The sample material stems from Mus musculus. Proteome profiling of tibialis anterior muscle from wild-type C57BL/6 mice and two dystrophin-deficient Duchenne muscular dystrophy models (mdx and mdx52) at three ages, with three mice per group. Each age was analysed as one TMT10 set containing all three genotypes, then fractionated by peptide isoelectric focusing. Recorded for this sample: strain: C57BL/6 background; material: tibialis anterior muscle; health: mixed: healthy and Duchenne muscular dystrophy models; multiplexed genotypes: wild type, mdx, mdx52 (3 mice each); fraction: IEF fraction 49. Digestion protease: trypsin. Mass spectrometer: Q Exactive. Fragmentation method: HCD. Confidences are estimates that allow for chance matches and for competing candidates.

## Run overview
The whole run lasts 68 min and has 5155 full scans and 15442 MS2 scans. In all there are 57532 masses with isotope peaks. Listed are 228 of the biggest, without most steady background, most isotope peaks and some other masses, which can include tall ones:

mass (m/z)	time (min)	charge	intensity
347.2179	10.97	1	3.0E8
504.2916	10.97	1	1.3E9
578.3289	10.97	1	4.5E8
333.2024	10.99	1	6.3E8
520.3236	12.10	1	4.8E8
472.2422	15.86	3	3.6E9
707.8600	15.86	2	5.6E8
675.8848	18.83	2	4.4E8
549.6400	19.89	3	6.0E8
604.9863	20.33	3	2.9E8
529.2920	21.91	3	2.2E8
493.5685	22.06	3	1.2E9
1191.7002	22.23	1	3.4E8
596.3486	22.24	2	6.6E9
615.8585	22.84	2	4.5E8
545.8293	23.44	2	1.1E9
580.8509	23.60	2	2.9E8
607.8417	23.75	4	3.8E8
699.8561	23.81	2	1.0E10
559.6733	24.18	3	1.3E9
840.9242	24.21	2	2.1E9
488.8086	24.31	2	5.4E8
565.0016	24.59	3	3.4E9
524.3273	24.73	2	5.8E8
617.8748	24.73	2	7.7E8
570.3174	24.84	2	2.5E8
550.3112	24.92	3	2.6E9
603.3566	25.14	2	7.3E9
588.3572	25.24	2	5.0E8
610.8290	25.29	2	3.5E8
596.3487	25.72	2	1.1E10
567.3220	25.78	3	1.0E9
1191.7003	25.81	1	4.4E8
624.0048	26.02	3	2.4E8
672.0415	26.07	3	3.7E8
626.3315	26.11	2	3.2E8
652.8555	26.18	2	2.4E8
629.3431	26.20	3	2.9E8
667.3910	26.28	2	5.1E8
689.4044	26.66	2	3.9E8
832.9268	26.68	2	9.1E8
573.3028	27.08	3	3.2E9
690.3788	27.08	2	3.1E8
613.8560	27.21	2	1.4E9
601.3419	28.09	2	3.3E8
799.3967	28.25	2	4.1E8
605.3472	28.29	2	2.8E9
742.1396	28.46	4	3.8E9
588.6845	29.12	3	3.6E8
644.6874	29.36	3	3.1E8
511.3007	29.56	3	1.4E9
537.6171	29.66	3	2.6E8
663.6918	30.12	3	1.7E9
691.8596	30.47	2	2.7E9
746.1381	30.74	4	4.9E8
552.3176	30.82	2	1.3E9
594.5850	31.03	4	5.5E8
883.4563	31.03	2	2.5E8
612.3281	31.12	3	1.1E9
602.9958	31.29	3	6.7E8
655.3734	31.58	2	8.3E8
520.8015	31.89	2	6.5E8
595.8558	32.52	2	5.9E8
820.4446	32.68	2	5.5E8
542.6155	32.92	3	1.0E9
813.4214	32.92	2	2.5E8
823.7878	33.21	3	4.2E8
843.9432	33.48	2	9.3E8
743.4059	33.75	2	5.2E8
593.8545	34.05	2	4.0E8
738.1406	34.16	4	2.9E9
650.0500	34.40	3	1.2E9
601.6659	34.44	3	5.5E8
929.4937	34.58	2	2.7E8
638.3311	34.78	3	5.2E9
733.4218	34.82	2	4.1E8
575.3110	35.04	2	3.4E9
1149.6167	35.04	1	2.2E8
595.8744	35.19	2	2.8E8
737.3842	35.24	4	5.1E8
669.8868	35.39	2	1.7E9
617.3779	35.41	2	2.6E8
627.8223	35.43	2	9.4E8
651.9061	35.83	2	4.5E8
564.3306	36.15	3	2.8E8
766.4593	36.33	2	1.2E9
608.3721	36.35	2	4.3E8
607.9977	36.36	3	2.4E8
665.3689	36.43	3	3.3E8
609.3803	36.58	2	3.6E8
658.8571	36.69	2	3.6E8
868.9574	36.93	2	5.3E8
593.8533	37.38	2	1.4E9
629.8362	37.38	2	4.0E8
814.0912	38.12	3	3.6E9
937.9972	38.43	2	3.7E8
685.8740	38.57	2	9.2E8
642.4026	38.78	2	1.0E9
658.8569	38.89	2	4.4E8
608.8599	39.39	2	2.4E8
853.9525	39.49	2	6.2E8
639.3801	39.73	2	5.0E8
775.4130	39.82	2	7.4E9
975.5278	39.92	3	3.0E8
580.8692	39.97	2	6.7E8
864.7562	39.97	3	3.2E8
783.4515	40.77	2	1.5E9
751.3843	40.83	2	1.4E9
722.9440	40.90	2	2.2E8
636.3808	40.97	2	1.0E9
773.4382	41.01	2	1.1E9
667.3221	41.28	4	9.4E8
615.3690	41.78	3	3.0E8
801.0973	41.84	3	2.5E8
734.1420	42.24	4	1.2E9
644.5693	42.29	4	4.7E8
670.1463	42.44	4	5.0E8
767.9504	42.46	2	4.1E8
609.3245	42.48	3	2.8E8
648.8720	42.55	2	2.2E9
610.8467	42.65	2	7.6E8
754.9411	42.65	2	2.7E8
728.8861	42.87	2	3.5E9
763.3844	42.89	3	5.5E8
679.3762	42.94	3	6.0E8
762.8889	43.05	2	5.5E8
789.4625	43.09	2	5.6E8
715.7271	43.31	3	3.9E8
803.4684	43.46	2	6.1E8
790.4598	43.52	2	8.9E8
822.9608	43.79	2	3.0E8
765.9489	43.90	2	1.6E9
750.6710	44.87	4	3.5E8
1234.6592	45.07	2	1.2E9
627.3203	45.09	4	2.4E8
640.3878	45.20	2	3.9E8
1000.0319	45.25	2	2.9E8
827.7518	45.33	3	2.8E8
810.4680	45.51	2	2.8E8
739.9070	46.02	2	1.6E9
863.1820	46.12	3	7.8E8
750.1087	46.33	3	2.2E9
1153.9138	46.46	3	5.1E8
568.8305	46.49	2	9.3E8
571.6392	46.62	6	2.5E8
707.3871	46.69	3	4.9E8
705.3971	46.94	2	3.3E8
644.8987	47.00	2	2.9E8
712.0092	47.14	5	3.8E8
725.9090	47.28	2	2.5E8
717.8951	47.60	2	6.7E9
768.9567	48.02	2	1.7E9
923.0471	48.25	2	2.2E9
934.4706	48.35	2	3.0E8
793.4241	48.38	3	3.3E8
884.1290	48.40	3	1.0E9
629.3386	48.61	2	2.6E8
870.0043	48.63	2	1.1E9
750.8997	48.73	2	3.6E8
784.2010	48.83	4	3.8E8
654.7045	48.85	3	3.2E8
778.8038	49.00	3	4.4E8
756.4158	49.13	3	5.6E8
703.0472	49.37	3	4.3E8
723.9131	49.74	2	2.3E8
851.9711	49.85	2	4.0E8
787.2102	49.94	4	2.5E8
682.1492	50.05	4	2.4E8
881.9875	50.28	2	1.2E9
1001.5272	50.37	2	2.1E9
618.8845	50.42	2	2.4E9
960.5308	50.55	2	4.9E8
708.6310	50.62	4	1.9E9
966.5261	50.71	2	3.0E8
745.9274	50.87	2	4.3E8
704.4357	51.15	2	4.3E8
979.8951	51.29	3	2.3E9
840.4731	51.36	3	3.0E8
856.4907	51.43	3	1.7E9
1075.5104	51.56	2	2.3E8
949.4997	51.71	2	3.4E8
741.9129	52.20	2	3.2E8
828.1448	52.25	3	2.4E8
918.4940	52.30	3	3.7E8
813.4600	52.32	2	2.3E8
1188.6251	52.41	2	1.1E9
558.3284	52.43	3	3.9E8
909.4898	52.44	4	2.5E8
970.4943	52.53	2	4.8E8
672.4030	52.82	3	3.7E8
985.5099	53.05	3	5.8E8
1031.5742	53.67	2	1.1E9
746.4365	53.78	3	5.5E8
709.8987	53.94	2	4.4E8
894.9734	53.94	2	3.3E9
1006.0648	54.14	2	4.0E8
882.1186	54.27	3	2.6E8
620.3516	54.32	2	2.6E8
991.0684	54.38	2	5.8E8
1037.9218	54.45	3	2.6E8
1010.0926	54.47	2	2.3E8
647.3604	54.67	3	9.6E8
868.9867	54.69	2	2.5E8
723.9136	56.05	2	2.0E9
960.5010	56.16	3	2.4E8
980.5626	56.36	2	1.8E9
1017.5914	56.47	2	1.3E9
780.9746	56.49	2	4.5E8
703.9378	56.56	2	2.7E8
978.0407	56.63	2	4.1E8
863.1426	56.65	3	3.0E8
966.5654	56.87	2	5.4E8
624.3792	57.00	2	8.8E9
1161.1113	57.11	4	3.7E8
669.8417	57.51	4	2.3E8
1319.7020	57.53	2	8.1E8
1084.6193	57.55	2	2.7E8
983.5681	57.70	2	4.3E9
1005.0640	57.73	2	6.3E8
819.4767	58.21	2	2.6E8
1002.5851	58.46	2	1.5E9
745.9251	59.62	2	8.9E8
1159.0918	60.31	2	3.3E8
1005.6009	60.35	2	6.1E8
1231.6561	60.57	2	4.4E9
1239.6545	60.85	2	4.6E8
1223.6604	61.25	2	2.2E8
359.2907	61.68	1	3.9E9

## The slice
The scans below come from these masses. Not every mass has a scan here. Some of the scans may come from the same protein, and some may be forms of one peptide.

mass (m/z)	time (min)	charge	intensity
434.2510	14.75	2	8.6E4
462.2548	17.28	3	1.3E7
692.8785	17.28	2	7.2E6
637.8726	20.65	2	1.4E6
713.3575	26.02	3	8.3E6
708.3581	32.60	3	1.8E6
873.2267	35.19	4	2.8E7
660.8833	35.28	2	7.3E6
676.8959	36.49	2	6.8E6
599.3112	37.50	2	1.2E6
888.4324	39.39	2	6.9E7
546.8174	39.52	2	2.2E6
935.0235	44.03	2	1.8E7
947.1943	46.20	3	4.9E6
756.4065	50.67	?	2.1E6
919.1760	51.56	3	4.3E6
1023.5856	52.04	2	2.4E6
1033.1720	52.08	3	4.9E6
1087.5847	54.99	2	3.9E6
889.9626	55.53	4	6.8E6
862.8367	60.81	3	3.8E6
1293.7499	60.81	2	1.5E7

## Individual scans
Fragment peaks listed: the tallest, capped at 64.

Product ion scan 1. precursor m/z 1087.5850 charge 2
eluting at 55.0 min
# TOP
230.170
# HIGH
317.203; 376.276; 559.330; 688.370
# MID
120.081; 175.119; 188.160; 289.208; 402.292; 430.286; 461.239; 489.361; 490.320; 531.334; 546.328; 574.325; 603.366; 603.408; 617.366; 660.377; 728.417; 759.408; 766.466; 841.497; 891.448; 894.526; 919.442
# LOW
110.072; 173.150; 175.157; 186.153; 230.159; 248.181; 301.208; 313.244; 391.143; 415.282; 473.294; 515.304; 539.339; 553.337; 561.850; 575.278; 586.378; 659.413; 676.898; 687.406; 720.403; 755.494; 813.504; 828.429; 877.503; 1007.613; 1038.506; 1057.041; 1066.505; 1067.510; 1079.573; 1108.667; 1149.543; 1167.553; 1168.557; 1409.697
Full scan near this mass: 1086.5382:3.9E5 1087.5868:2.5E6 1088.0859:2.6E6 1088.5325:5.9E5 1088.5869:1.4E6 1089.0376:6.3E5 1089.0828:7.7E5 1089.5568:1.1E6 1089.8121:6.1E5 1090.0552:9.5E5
Labelled peaks: 376.276 [y1 +K[TMT6plex]] | 490.320 [y2 +N] | 603.408 [y3 +L] | 766.466 [y4 +Y] | 894.526 [y5 +Q] | 1007.613 [y6 +L] | 1108.667 [y7 +T] | 317.203 [b1 +[TMT6plex]-S] | 430.286 [b2 +I] | 559.330 [b3 +E] | 688.370 [b4 +E] | 759.408 [b5 +A] | 919.442 [b6 +C[Carbamidomethyl]] | 1066.505 [b7 +F] | 1167.553 [b8 +T] | 473.294 [y2-NH3] | 586.378 [y3-NH3] | 877.503 [y5-NH3] | 546.328 [y7-NH3^2] | 1149.543 [b8-H2O] | 289.208 [a1] | 402.292 [a2] | 531.334 [a3] | 660.377 [a4] | 891.448 [a6] | 120.081 [imm(F)] | 230.170 [whole tag] | 1067.510 [b7+i] | 1168.557 [b8+i]
Peptide candidates:
* [TMT6plex]-SIEEAC[Carbamidomethyl]FTLQYLNK[TMT6plex] (very high, 99%)
Protein: Microtubule-associated protein 1B (Map1b, P14873)

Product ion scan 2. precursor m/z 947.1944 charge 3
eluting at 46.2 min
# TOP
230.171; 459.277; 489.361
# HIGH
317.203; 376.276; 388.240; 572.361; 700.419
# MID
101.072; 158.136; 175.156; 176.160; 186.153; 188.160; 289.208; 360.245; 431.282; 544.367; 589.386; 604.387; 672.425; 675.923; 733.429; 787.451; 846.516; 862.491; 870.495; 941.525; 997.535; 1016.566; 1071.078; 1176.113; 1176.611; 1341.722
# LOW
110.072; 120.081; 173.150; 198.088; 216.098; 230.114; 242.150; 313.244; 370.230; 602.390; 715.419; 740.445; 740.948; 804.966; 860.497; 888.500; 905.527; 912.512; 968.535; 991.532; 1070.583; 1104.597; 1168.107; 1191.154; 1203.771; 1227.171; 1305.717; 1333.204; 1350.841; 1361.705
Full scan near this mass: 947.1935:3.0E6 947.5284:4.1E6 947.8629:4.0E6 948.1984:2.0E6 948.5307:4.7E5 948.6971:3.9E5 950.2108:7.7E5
Labelled peaks: 376.276 [y1 +K[TMT6plex]] | 489.361 [y2 +L] | 604.387 [y3 +D] | 733.429 [y4 +E] | 846.516 [y5 +L] | 1203.771 [y6 +K[TMT6plex]] | 602.390 [y6^2] | 1350.841 [y7 +F] | 675.923 [y7^2] | 740.445 [y8^2 +E] | 804.966 [y9^2 +E] | 912.512 [y11^2 +SQ] | 1070.583 [y14^2 +STQ] | 1191.154 [y16^2 +LQ] | 317.203 [b1 +[TMT6plex]-S] | 388.240 [b2 +A] | 459.277 [b3 +A] | 572.361 [b4 +L] | 700.419 [b5 +Q] | 787.451 [b6 +S] | 888.500 [b7 +T] | 1016.566 [b8 +Q] | 997.535 [b14^2] | 1176.113 [b17^2 +LED] | 715.419 [y4-H2O] | 370.230 [b2-H2O] | 870.495 [b7-H2O] | 289.208 [a1] | 360.245 [a2] | 431.282 [a3] | 544.367 [a4] | 672.425 [a5] | 941.525 [precursor-NH3^3] | 198.088 [int QS-H2O] | 216.098 [int QS] | 230.114 [int TQ] | 242.150 [int LQ] | 101.072 [imm(Q)] | 120.081 [imm(F)] | 230.171 [whole tag] | 740.948 [y8^2+i] | 1071.078 [y14^2+i] | 1176.611 [b17^2+i]
Peptide candidates:
* [TMT6plex]-SAALQSTQSQEEFK[TMT6plex]LEDLK[TMT6plex] (very high, 99%)
Protein: Axin interactor, dorsalization-associated protein (Aida, Q8C4Q6)

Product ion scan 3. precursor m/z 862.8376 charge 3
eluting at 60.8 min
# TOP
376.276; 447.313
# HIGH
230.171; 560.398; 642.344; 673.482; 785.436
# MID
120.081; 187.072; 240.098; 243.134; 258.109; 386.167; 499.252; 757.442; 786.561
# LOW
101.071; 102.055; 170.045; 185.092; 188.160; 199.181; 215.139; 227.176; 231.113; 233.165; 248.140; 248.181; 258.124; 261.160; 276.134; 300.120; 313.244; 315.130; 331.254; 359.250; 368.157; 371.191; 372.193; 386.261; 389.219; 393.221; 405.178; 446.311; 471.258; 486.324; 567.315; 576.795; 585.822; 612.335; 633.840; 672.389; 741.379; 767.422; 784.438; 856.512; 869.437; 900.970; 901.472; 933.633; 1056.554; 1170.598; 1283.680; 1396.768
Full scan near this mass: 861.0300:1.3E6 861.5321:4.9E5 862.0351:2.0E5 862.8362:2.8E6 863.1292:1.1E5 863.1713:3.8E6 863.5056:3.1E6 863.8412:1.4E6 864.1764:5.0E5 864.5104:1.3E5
Labelled peaks: 376.276 [y1 +K[TMT6plex]] | 447.313 [y2 +A] | 560.398 [y3 +L] | 673.482 [y4 +L] | 786.561 [y5 +I] | 933.633 [y6 +F] | 300.120 [b3 +[Acetyl]-AGE] | 785.436 [b5 +QK[TMT6plex]] | 393.221 [b5^2] | 1056.554 [b8 +PSS] | 1170.598 [b9 +N] | 1283.680 [b10 +L] | 642.344 [b10^2] | 1396.768 [b11 +L] | 900.970 [b14^2 +EQF] | 359.250 [y1-NH3] | 767.422 [b5-H2O] | 576.795 [b9-H2O^2] | 757.442 [a5] | 185.092 [int PS] | 187.072 [int GE] | 199.181 [int LL-CO] | 215.139 [int LE-CO] | 227.176 [int LL] | 233.165 [int FI-CO] | 240.098 [int EQ-H2O] | 243.134 [int LE] | 248.140 [int QF-CO] | 258.109 [int EQ] | 261.160 [int FI] | 276.134 [int QF] | 315.130 [int GEQ] | 371.191 [int LEQ] | 386.167 [int PSSN] | 389.219 [int QFI] | 405.178 [int EQF] | 486.324 [int QK[TMT6plex]] | 499.252 [int PSSNL] | 612.335 [int PSSNLL] | 672.389 [int GEQK[TMT6plex]] | 101.071 [imm(Q)] | 102.055 [imm(E)] | 120.081 [imm(F)] | 230.171 [whole tag] | 901.472 [b14^2+i]
Peptide candidates:
* [Acetyl]-AGEQK[TMT6plex]PSSNLLEQFILLAK[TMT6plex] (very high, 99%)
Protein: COP9 signalosome complex subunit 7b (Cops7b, Q8BV13)

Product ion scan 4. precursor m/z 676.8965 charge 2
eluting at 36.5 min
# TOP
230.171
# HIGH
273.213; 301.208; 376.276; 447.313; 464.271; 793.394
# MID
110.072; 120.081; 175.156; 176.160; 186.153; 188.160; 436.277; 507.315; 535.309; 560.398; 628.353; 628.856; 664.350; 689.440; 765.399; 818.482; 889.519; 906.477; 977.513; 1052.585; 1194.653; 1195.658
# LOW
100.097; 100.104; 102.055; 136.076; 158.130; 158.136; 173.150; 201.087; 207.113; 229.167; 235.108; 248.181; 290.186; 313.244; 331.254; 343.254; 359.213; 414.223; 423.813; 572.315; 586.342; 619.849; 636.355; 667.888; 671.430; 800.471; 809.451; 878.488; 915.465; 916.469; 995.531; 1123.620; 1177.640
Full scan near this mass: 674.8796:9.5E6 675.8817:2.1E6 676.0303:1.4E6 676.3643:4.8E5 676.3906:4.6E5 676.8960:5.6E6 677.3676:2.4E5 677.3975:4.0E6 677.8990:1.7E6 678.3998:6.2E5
Labelled peaks: 376.276 [y1 +K[TMT6plex]] | 447.313 [y2 +A] | 560.398 [y3 +L] | 689.440 [y4 +E] | 818.482 [y5 +E] | 889.519 [y6 +A] | 1052.585 [y7 +Y] | 301.208 [b1 +[TMT6plex]-A] | 464.271 [b2 +Y] | 535.309 [b3 +A] | 664.350 [b4 +E] | 793.394 [b5 +E] | 906.477 [b6 +L] | 977.513 [b7 +A] | 671.430 [y4-H2O] | 800.471 [y5-H2O] | 273.213 [a1] | 436.277 [a2] | 507.315 [a3] | 636.355 [a4] | 765.399 [a5] | 878.488 [a6] | 667.888 [precursor-H2O^2] | 201.087 [int AE] | 207.113 [int YA-CO] | 235.108 [int YA] | 102.055 [imm(E)] | 136.076 [imm(Y)] | 230.171 [whole tag]
Peptide candidates:
* [TMT6plex]-AYAEELAK[TMT6plex] (very high, 99%)
Protein: Very-long-chain 3-oxoacyl-CoA reductase (Hsd17b12, O70503)

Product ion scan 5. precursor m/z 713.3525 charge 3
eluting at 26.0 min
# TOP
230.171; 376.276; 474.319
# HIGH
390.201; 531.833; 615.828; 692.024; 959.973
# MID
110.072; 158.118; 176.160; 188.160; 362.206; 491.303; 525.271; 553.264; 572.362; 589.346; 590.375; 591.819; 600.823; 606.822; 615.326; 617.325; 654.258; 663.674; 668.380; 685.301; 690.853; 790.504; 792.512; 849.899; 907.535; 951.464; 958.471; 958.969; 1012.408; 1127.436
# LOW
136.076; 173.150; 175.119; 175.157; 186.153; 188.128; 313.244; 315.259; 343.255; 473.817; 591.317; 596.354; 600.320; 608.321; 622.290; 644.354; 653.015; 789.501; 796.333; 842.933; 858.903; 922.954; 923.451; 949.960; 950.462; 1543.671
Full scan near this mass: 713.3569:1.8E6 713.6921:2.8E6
Labelled peaks: 376.276 [y1 +K[TMT6plex]] | 491.303 [y2 +D] | 590.375 [y3 +V] | 474.319 [y4^2 +K[TMT6plex]] | 531.833 [y5^2 +D] | 589.346 [y6^2 +D] | 390.201 [b1 +[TMT6plex]-C[Carbamidomethyl]] | 553.264 [b2 +Y] | 572.362 [y3-H2O] | 796.333 [b4-CH4SO] | 1012.408 [b6-CH4SO] | 1127.436 [b7-CH4SO] | 362.206 [a1] | 525.271 [a2] | 685.301 [a3] | 692.024 [precursor-CH4SO^3] | 136.076 [imm(Y)] | 230.171 [whole tag]
Peptide candidates:
* [TMT6plex]-C[Carbamidomethyl]YC[Carbamidomethyl]M[Oxidation]TDDK[TMT6plex]VDK[TMT6plex] (high, 90%)
Protein: Ankyrin-1 (Ank1, Q02357)

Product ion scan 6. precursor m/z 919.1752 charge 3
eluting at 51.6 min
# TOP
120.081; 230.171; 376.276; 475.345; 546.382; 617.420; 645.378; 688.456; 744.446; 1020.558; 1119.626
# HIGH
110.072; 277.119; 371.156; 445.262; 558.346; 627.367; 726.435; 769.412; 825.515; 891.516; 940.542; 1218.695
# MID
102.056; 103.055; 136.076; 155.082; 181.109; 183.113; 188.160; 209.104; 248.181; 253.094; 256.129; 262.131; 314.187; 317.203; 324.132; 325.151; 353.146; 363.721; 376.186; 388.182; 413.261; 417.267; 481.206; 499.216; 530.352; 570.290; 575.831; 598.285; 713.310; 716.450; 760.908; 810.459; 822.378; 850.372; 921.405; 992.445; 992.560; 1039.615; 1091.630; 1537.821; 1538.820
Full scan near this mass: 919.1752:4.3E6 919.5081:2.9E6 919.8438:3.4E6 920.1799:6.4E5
Labelled peaks: 376.276 [y1 +K[TMT6plex]] | 475.345 [y2 +V] | 546.382 [y3 +A] | 617.420 [y4 +A] | 688.456 [y5 +A] | 825.515 [y6 +H] | 413.261 [y6^2] | 940.542 [y7 +D] | 1039.615 [y8 +V] | 1537.821 [y13] | 769.412 [y13^2] | 317.203 [b1 +[TMT6plex]-S] | 445.262 [b2 +Q] | 558.346 [b3 +L] | 645.378 [b4 +S] | 744.446 [b5 +V] | 891.516 [b6 +F] | 1020.558 [b7 +E] | 1119.626 [b8 +V] | 1218.695 [b9 +V] | 575.831 [y9-NH3^2] | 627.367 [b4-H2O] | 726.435 [b5-H2O] | 417.267 [a2] | 530.352 [a3] | 716.450 [a5] | 992.560 [a7] | 1091.630 [a8] | 155.082 [int PG] | 181.109 [int HA-CO] | 209.104 [int HA] | 253.094 [int DH] | 256.129 [int PGT] | 277.119 [int FE] | 324.132 [int DHA] | 371.156 [int PGTD] | 376.186 [int VFE] | 499.216 [int PGTDQ] | 598.285 [int PGTDQV] | 102.056 [imm(E)] | 110.072 [imm(H)] | 120.081 [imm(F)] | 230.171 [whole tag] | 1538.820 [y13+i]
Peptide candidates:
* [TMT6plex]-SQLSVFEVVPGTDQVDHAAAVK[TMT6plex] (very high, 99%)
Protein: Germinal-center associated nuclear protein (Mcm3ap, Q9WUU9)

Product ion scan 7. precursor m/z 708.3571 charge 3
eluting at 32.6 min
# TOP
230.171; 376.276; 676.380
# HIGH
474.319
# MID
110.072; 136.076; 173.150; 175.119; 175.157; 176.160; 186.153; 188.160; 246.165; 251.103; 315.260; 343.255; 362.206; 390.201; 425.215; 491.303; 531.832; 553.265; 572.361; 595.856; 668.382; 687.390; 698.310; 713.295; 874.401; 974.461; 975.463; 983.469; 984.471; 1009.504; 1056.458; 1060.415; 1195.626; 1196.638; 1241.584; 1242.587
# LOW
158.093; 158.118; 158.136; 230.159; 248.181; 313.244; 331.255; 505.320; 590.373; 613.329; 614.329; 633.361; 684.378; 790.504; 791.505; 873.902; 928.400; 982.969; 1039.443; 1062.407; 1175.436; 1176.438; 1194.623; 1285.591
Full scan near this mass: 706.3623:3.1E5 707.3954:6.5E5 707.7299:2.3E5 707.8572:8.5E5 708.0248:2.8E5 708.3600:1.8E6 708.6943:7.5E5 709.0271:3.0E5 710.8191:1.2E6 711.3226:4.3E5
Labelled peaks: 376.276 [y1 +K[TMT6plex]] | 491.303 [y2 +D] | 590.373 [y3 +V] | 474.319 [y4^2 +K[TMT6plex]] | 531.832 [y5^2 +D] | 390.201 [b1 +[TMT6plex]-C[Carbamidomethyl]] | 553.265 [b2 +Y] | 713.295 [b3 +C[Carbamidomethyl]] | 1060.415 [b6 +MTD] | 1175.436 [b7 +D] | 873.902 [b10^2 +K[TMT6plex]VD] | 572.361 [y3-H2O] | 362.206 [a1] | 687.390 [int DDK[TMT6plex]V] | 136.076 [imm(Y)] | 230.171 [whole tag] | 874.401 [b10^2+i] | 1176.438 [b7+i]
Peptide candidates:
* [TMT6plex]-C[Carbamidomethyl]YC[Carbamidomethyl]MTDDK[TMT6plex]VDK[TMT6plex] with an M+1 precursor (very high, 99%)
Protein: Ankyrin-1 (Ank1, Q02357)

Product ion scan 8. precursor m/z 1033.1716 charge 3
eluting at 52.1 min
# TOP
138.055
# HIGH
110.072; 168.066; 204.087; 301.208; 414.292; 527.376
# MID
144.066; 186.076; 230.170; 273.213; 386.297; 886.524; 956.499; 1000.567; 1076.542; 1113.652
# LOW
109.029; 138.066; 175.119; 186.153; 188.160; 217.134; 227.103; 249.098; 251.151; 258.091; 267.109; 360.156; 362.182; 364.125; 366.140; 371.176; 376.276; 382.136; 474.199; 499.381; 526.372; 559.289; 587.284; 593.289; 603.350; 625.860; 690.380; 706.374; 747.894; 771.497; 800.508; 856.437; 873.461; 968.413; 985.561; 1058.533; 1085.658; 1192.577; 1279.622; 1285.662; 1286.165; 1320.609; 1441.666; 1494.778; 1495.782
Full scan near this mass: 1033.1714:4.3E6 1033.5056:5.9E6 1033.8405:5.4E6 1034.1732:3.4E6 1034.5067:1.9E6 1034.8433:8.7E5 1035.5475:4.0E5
Labelled peaks: nothing assigned
Peptide candidates: no confident match

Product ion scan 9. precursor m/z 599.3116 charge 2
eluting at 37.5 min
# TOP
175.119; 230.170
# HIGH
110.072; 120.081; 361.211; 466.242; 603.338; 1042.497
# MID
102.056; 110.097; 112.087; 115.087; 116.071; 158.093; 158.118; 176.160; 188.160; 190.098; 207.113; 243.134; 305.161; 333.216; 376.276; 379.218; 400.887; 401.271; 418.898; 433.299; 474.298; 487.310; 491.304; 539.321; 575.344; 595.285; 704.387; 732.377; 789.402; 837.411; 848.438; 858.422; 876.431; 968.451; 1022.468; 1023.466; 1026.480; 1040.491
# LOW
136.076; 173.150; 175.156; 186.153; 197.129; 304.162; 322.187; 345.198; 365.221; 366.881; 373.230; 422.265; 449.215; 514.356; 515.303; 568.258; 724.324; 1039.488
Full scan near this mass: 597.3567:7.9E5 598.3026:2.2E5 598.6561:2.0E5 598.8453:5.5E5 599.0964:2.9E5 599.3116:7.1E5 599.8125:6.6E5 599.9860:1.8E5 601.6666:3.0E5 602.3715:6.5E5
Labelled peaks: 175.119 [y1 +R] | 322.187 [y2 +F] | 466.242 [y4 +GS] | 595.285 [y5 +E] | 724.324 [y6 +E] | 837.411 [y7 +L] | 361.211 [b1 +[TMT6plex]-M] | 474.298 [b2 +L] | 603.338 [b3 +E] | 732.377 [b4 +E] | 789.402 [b5 +G] | 876.431 [b6 +S] | 158.093 [y1-NH3] | 305.161 [y2-NH3] | 449.215 [y4-NH3] | 858.422 [b6-H2O] | 333.216 [a1] | 575.344 [a3] | 704.387 [a4] | 848.438 [a6] | 243.134 [int LE] | 102.056 [imm(E)] | 112.087 [imm(R-NH3)] | 120.081 [imm(F)] | 230.170 [whole tag]
Peptide candidates:
* [TMT6plex]-MLEEGSFR (very high, 99%)
Protein: Derlin-2 (Derl2, Q8BNI4) (or a close relative)

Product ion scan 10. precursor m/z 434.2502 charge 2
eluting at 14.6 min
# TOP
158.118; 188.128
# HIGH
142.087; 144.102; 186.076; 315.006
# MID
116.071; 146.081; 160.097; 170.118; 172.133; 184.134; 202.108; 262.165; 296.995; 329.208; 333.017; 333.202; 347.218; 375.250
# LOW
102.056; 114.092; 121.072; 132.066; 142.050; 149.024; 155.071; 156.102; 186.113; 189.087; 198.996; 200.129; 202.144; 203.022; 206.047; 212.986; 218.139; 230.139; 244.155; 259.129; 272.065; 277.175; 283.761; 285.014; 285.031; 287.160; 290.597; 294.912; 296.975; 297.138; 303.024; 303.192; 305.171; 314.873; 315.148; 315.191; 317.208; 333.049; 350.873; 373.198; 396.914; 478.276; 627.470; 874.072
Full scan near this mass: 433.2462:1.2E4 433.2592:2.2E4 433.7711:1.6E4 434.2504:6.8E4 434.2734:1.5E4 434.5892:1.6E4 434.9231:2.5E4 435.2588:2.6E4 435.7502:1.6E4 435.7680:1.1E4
Labelled peaks: nothing assigned
Peptide candidates: unidentified

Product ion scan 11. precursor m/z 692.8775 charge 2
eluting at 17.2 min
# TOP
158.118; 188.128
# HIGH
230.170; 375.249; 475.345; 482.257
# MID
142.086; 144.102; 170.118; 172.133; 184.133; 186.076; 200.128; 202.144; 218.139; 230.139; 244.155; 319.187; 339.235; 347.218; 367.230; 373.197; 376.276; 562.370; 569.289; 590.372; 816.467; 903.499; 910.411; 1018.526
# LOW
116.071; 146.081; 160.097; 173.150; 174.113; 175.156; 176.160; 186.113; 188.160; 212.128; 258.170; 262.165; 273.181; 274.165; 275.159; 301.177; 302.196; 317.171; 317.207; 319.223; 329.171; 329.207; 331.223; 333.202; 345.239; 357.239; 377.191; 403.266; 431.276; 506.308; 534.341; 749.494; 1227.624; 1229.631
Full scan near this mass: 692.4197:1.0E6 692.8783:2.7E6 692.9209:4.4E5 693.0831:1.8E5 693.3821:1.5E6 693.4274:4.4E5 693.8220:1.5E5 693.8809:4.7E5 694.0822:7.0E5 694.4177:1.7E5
Labelled peaks: 376.276 [y1 +K[TMT6plex]] | 475.345 [y2 +V] | 590.372 [y3 +D] | 816.467 [y5 +PE] | 903.499 [y6 +S] | 1018.526 [y7 +D] | 367.230 [b1 +[TMT6plex]-H] | 482.257 [b2 +D] | 569.289 [b3 +S] | 910.411 [b6 +PED] | 339.235 [a1] | 230.170 [whole tag]
Peptide candidates:
* [TMT6plex]-HDSPEDVK[TMT6plex] (very high, 99%)
Protein: Stress-induced-phosphoprotein 1 (Stip1, Q60864)

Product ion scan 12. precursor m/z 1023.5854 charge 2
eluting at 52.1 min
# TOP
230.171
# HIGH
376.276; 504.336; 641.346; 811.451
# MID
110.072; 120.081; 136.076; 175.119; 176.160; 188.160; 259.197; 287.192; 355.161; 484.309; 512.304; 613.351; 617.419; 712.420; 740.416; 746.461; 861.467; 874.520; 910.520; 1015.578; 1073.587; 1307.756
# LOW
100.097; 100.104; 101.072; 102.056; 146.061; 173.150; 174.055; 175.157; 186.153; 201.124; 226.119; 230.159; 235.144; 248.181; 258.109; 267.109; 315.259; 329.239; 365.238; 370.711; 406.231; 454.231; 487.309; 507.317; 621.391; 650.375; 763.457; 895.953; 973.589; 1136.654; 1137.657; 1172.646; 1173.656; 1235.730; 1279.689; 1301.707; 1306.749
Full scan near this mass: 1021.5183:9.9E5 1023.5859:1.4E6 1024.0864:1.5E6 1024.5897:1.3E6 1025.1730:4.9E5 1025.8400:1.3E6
Labelled peaks: 376.276 [y1 +K[TMT6plex]] | 504.336 [y2 +Q] | 617.419 [y3 +I] | 746.461 [y4 +E] | 874.520 [y5 +Q] | 973.589 [y6 +V] | 1136.654 [y7 +Y] | 1235.730 [y8 +V] | 1306.749 [y9 +A] | 287.192 [b1 +[TMT6plex]-G] | 512.304 [b3 +PQ] | 641.346 [b4 +E] | 740.416 [b5 +V] | 811.451 [b6 +A] | 910.520 [b7 +V] | 1073.587 [b8 +Y] | 1172.646 [b9 +V] | 487.309 [y2-NH3] | 259.197 [a1] | 484.309 [a3] | 613.351 [a4] | 712.420 [a5] | 226.119 [int PQ] | 258.109 [int QE] | 355.161 [int PQE] | 454.231 [int PQEV] | 101.072 [imm(Q)] | 102.056 [imm(E)] | 136.076 [imm(Y)] | 230.171 [whole tag] | 1137.657 [y7+i]
Peptide candidates:
* [TMT6plex]-GPQEVAVYVQEIQK[TMT6plex] (very high, 99%)
Protein: Early endosome antigen 1 (Eea1, Q8BL66)

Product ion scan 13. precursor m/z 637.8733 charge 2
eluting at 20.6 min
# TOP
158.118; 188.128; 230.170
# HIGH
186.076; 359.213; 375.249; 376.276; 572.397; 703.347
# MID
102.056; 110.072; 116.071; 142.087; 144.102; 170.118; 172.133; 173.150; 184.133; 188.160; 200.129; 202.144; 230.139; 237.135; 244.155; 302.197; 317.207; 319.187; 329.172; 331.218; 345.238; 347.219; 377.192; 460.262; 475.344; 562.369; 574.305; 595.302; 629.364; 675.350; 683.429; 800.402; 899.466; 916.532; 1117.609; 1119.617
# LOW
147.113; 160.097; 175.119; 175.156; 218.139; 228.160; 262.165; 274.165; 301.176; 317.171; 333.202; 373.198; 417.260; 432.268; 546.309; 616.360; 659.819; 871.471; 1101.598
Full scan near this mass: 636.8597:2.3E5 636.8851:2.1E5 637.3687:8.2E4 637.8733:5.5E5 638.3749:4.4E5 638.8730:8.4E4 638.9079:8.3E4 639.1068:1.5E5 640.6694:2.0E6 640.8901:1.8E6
Labelled peaks: 376.276 [y1 +K[TMT6plex]] | 475.344 [y2 +V] | 572.397 [y3 +P] | 916.532 [y6 +TNE] | 359.213 [b1 +[TMT6plex]-E] | 460.262 [b2 +T] | 574.305 [b3 +N] | 703.347 [b4 +E] | 800.402 [b5 +P] | 899.466 [b6 +V] | 683.429 [y4-H2O] | 331.218 [a1] | 432.268 [a2] | 546.309 [a3] | 675.350 [a4] | 871.471 [a6] | 629.364 [precursor-NH3^2] | 102.056 [imm(E)] | 230.170 [whole tag]
Peptide candidates:
* [TMT6plex]-ETNEPVK[TMT6plex] (very high, 99%)
Protein: X-ray repair cross-complementing protein 6 (Xrcc6, P23475)

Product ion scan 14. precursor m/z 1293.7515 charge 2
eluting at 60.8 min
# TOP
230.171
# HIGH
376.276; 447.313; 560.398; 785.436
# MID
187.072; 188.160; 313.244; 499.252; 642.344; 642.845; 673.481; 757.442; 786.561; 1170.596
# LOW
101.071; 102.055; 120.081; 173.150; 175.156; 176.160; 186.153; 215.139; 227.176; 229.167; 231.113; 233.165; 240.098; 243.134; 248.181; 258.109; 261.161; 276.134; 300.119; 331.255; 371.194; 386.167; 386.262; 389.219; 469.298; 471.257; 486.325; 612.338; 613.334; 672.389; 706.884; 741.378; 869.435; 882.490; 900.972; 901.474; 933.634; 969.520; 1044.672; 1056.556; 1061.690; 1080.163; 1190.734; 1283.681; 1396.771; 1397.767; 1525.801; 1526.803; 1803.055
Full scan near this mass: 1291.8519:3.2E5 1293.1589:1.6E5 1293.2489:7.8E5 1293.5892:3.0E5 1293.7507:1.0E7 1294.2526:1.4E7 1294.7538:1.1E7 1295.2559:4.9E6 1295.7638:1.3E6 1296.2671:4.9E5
Same neutral mass as scan 3, in a different charge state and at about the same time. Shared peaks include that scan's b11, b14^2, y1, y2, y3, y4, y5 and y6.
Labelled peaks: 376.276 [y1 +K[TMT6plex]] | 447.313 [y2 +A] | 560.398 [y3 +L] | 673.481 [y4 +L] | 786.561 [y5 +I] | 933.634 [y6 +F] | 1061.690 [y7 +Q] | 1190.734 [y8 +E] | 1080.163 [y15^2] | 300.119 [b3 +[Acetyl]-AGE] | 785.436 [b5 +QK[TMT6plex]] | 882.490 [b6 +P] | 969.520 [b7 +S] | 1056.556 [b8 +S] | 1170.596 [b9 +N] | 1283.681 [b10 +L] | 642.344 [b10^2] | 1396.771 [b11 +L] | 1525.801 [b12 +E] | 900.972 [b14^2 +QF] | 1044.672 [y7-NH3] | 757.442 [a5] | 187.072 [int GE] | 215.139 [int LE-CO] | 227.176 [int LL] | 233.165 [int FI-CO] | 240.098 [int EQ-H2O] | 243.134 [int LE] | 258.109 [int EQ] | 261.161 [int FI] | 276.134 [int QF] | 371.194 [int LEQ] | 386.167 [int PSSN] | 389.219 [int QFI] | 486.325 [int QK[TMT6plex]] | 499.252 [int PSSNL] | 612.338 [int PSSNLL] | 672.389 [int GEQK[TMT6plex]] | 101.071 [imm(Q)] | 102.055 [imm(E)] | 120.081 [imm(F)] | 230.171 [whole tag] | 642.845 [b10^2+i] | 901.474 [b14^2+i] | 1397.767 [b11+i] | 1526.803 [b12+i]
Peptide candidates:
* [Acetyl]-AGEQK[TMT6plex]PSSNLLEQFILLAK[TMT6plex] (very high, 99%)
Protein: COP9 signalosome complex subunit 7b (Cops7b, Q8BV13)

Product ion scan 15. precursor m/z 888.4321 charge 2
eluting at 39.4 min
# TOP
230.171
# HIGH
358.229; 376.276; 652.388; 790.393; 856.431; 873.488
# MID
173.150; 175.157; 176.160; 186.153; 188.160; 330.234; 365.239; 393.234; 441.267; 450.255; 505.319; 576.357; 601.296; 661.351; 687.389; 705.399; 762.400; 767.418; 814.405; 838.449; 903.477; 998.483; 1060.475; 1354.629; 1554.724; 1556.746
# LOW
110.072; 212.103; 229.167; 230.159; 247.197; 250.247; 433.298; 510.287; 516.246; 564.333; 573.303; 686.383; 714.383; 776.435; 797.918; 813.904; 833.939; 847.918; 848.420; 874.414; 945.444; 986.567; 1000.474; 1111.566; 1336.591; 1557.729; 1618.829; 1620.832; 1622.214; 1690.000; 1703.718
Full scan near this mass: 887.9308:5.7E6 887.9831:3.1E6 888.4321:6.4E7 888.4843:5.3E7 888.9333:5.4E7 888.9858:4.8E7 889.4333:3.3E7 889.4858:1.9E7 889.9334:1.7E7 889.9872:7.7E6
Labelled peaks: 376.276 [y1 +K[TMT6plex]] | 505.319 [y2 +E] | 652.388 [y3 +F] | 767.418 [y4 +D] | 838.449 [y5 +A] | 998.483 [y6 +C[Carbamidomethyl]] | 1111.566 [y7 +I] | 358.229 [b1 +[TMT6plex]-Q] | 1354.629 [y9-CH4SO] | 441.267 [b2-CH4SO] | 601.296 [b3-CH4SO] | 714.383 [b4-CH4SO] | 874.414 [b5-CH4SO] | 945.444 [b6-CH4SO] | 1060.475 [b7-CH4SO] | 1336.591 [b9-CH4SO] | 330.234 [a1] | 856.431 [precursor-CH4SO^2] | 230.171 [whole tag]
Peptide candidates:
* [TMT6plex]-QM[Oxidation]C[Carbamidomethyl]IC[Carbamidomethyl]ADFEK[TMT6plex] (very high, 99%)
Protein: Aspartate--tRNA ligase, cytoplasmic (Dars1, Q922B2)

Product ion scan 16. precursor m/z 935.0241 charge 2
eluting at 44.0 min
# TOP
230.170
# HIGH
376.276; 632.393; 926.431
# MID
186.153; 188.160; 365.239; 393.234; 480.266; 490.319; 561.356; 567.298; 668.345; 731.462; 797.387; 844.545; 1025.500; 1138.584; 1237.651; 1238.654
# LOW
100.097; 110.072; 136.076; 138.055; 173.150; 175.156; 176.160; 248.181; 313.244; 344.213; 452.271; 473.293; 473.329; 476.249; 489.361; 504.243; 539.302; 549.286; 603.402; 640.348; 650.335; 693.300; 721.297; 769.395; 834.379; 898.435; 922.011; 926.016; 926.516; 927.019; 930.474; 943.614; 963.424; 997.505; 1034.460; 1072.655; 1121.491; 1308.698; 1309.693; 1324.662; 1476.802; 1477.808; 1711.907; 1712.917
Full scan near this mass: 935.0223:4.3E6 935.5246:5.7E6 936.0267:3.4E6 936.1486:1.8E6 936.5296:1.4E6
Labelled peaks: 376.276 [y1 +K[TMT6plex]] | 490.319 [y2 +N] | 561.356 [y3 +A] | 632.393 [y4 +A] | 731.462 [y5 +V] | 844.545 [y6 +L] | 943.614 [y7 +V] | 1072.655 [y8 +E] | 1476.802 [y12] | 393.234 [b1 +[TMT6plex]-Y] | 480.266 [b2 +S] | 567.298 [b3 +S] | 668.345 [b4 +T] | 797.387 [b5 +E] | 926.431 [b6 +E] | 1025.500 [b7 +V] | 1138.584 [b8 +L] | 1237.651 [b9 +V] | 1308.698 [b10 +A] | 473.293 [y2-NH3] | 549.286 [b3-H2O] | 650.335 [b4-H2O] | 365.239 [a1] | 452.271 [a2] | 539.302 [a3] | 640.348 [a4] | 769.395 [a5] | 898.435 [a6] | 997.505 [a7] | 926.016 [precursor-H2O^2] | 926.516 [precursor-NH3^2] | 136.076 [imm(Y)] | 230.170 [whole tag] | 927.019 [precursor-NH3^2+i] | 1238.654 [b9+i] | 1309.693 [b10+i] | 1477.808 [y12+i]
Peptide candidates:
* [TMT6plex]-YSSTEEVLVAANK[TMT6plex] (very high, 99%)
Protein: Integrin alpha-1 (Itga1, Q3V3R4)
Apparently also in the isolation window: [TMT6plex]-NC[Carbamidomethyl]GC[Carbamidomethyl]LEASPSLEQLREENLK[TMT6plex] (3+), giving 489.361 [y2] | 504.243 [b2] | 603.402 [y3] | 721.297 [b4] | 834.379 [b5] | 963.424 [b6] | 1034.460 [b7] | 1121.491 [b8]

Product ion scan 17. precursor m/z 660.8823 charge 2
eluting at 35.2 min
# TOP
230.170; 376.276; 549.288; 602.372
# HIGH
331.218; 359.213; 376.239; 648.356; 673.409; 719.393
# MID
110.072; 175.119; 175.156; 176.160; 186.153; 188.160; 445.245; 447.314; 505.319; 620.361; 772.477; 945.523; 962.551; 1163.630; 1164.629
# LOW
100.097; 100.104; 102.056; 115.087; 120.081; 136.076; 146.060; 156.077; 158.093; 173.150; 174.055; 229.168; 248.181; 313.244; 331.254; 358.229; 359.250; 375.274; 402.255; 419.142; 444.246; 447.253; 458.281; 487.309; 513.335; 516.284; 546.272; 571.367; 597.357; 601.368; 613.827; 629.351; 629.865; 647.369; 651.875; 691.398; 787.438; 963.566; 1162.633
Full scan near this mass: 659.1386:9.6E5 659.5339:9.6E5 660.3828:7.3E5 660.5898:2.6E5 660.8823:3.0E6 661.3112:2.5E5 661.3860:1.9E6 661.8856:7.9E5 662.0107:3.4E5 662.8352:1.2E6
Labelled peaks: 376.276 [y1 +K[TMT6plex]] | 505.319 [y2 +E] | 602.372 [y3 +P] | 673.409 [y4 +A] | 772.477 [y5 +V] | 962.551 [y6 +W[Trp->Kynurenin]] | 359.213 [b1 +[TMT6plex]-E] | 549.288 [b2 +W[Trp->Kynurenin]] | 648.356 [b3 +V] | 719.393 [b4 +A] | 359.250 [y1-NH3] | 487.309 [y2-H2O] | 945.523 [y6-NH3] | 331.218 [a1] | 620.361 [a3] | 691.398 [a4] | 651.875 [precursor-H2O^2] | 102.056 [imm(E)] | 230.170 [whole tag]
Peptide candidates:
* [TMT6plex]-EW[Trp->Kynurenin]VAPEK[TMT6plex] (high, 90%)
Protein: Protein arginine N-methyltransferase 5 (Prmt5, Q8CIG8)

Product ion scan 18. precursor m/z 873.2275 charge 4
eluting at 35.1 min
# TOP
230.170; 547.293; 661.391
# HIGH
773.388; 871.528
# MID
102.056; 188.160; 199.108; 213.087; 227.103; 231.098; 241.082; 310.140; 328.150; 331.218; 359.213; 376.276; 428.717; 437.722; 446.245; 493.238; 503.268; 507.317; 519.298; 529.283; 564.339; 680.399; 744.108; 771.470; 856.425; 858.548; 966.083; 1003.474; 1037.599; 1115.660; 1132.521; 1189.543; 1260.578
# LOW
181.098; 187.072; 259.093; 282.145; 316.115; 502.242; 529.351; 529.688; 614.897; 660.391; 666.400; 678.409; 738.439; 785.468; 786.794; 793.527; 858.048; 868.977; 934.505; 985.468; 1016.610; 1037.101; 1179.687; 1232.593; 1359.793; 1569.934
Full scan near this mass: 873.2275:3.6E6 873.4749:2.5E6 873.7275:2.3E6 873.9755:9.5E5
Labelled peaks: 376.276 [y1 +K[TMT6plex]] | 507.317 [y2 +M] | 564.339 [y3 +G] | 661.391 [y4 +P] | 871.528 [y6 +PI] | 614.897 [y7^2 +K[TMT6plex]] | 793.527 [y8^2 +K[TMT6plex]] | 529.351 [y8^3] | 858.048 [y9^2 +E] | 966.083 [y11^2 +SE] | 1016.610 [y12^2 +T] | 1115.660 [y14^2 +PT] | 744.108 [y14^3] | 1179.687 [y16^2 +GA] | 786.794 [y16^3] | 359.213 [b1 +[TMT6plex]-E] | 446.245 [b2 +S] | 547.293 [b3 +T] | 773.388 [b5 +PE] | 1003.474 [b7 +TE] | 1132.521 [b8 +E] | 1189.543 [b9 +G] | 1260.578 [b10 +A] | 529.283 [b3-H2O] | 856.425 [b6-H2O] | 985.468 [b7-H2O] | 331.218 [a1] | 519.298 [a3] | 1232.593 [a10] | 868.977 [precursor-NH3^4] | 181.098 [int TP-H2O] | 187.072 [int EG] | 199.108 [int TP] | 213.087 [int ET-H2O] | 227.103 [int PE] | 231.098 [int ET] | 241.082 [int EE-H2O] | 259.093 [int EE] | 310.140 [int TPE-H2O] | 316.115 [int EEG] | 328.150 [int TPE] | 102.056 [imm(E)] | 230.170 [whole tag] | 529.688 [y8^3+i] | 858.548 [y9^2+i]
Peptide candidates:
* [TMT6plex]-ESTPETEEGAPTTSEEK[TMT6plex]K[TMT6plex]PIPGMK[TMT6plex] (very high, 99%)
Protein: Small muscular protein (Smpx, Q9DC77)

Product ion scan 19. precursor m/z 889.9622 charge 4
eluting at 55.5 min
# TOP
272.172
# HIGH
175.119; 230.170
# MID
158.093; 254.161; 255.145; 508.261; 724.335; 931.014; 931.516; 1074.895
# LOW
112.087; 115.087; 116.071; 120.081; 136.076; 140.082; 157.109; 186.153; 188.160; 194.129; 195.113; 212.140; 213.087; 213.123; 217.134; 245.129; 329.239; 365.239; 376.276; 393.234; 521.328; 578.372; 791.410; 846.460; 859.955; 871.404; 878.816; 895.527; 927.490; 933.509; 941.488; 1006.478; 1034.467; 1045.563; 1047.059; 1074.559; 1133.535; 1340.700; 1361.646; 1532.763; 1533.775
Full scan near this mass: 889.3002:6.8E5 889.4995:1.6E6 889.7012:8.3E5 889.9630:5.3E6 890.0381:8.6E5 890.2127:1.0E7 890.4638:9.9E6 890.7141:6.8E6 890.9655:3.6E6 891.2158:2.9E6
Labelled peaks: 175.119 [y1 +R] | 272.172 [y2 +P] | 393.234 [b1 +[TMT6plex]-Y] | 508.261 [b2 +D] | 724.335 [b4 +TD] | 871.404 [b5 +F] | 1034.467 [b6 +Y] | 1133.535 [b7 +V] | 1361.646 [b9 +LD] | 859.955 [b10^2 +K[TMT6plex]] | 941.488 [b11^2 +Y] | 157.109 [y1-H2O] | 158.093 [y1-NH3] | 254.161 [y2-H2O] | 255.145 [y2-NH3] | 365.239 [a1] | 1006.478 [a6] | 213.087 [int PD] | 217.134 [int PF-CO] | 245.129 [int PF] | 521.328 [int K[TMT6plex]Y] | 112.087 [imm(R-NH3)] | 120.081 [imm(F)] | 136.076 [imm(Y)] | 230.170 [whole tag]
Peptide candidates:
* [TMT6plex]-YDTDFYVLDK[TMT6plex]YPLAVRPFYTM[Oxidation]PDPR (high, 90%)
Protein: Aspartate--tRNA ligase, cytoplasmic (Dars1, Q922B2)

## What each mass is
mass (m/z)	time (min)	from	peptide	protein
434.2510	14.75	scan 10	unassigned	-
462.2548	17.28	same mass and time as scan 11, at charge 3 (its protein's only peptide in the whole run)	[TMT6plex]-HDSPEDVK[TMT6plex]	Stip1 (rests on one peptide)
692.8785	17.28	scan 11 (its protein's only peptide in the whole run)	[TMT6plex]-HDSPEDVK[TMT6plex]	Stip1 (rests on one peptide)
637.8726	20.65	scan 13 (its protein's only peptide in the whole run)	[TMT6plex]-ETNEPVK[TMT6plex]	Xrcc6 (rests on one peptide)
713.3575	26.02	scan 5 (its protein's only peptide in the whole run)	[TMT6plex]-C[Carbamidomethyl]YC[Carbamidomethyl]M[Oxidation]TDDK[TMT6plex]VDK[TMT6plex]	Ank1 (rests on one peptide)
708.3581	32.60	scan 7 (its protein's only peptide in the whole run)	[TMT6plex]-C[Carbamidomethyl]YC[Carbamidomethyl]MTDDK[TMT6plex]VDK[TMT6plex] with an M+1 precursor	Ank1 (rests on one peptide)
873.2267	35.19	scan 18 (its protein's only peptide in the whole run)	[TMT6plex]-ESTPETEEGAPTTSEEK[TMT6plex]K[TMT6plex]PIPGMK[TMT6plex]	Smpx (rests on one peptide)
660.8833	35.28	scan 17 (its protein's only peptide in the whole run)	[TMT6plex]-EW[Trp->Kynurenin]VAPEK[TMT6plex]	Prmt5 (rests on one peptide)
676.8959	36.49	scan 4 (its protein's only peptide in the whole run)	[TMT6plex]-AYAEELAK[TMT6plex]	Hsd17b12 (rests on one peptide)
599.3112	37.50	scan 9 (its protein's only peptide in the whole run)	[TMT6plex]-MLEEGSFR	Derl2 (or a close relative) (rests on one peptide)
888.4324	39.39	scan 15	[TMT6plex]-QM[Oxidation]C[Carbamidomethyl]IC[Carbamidomethyl]ADFEK[TMT6plex]	Dars1
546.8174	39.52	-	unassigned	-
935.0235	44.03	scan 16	[TMT6plex]-YSSTEEVLVAANK[TMT6plex]	Itga1
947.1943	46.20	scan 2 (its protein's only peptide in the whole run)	[TMT6plex]-SAALQSTQSQEEFK[TMT6plex]LEDLK[TMT6plex]	Aida (rests on one peptide)
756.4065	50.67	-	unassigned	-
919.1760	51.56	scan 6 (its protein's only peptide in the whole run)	[TMT6plex]-SQLSVFEVVPGTDQVDHAAAVK[TMT6plex]	Mcm3ap (rests on one peptide)
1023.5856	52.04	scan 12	[TMT6plex]-GPQEVAVYVQEIQK[TMT6plex]	Eea1
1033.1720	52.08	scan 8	unassigned	-
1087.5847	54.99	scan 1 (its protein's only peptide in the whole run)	[TMT6plex]-SIEEAC[Carbamidomethyl]FTLQYLNK[TMT6plex]	Map1b (rests on one peptide)
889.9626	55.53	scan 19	[TMT6plex]-YDTDFYVLDK[TMT6plex]YPLAVRPFYTM[Oxidation]PDPR	Dars1
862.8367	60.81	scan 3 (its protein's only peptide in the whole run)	[Acetyl]-AGEQK[TMT6plex]PSSNLLEQFILLAK[TMT6plex]	Cops7b (rests on one peptide)
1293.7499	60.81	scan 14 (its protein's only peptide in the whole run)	[Acetyl]-AGEQK[TMT6plex]PSSNLLEQFILLAK[TMT6plex]	Cops7b (rests on one peptide)

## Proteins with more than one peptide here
- Scans 15 and 19: 2 peptides of Aspartate--tRNA ligase, cytoplasmic (Dars1, Q922B2). These scans cover residues 255-264 and 384-408 of its 501 residues.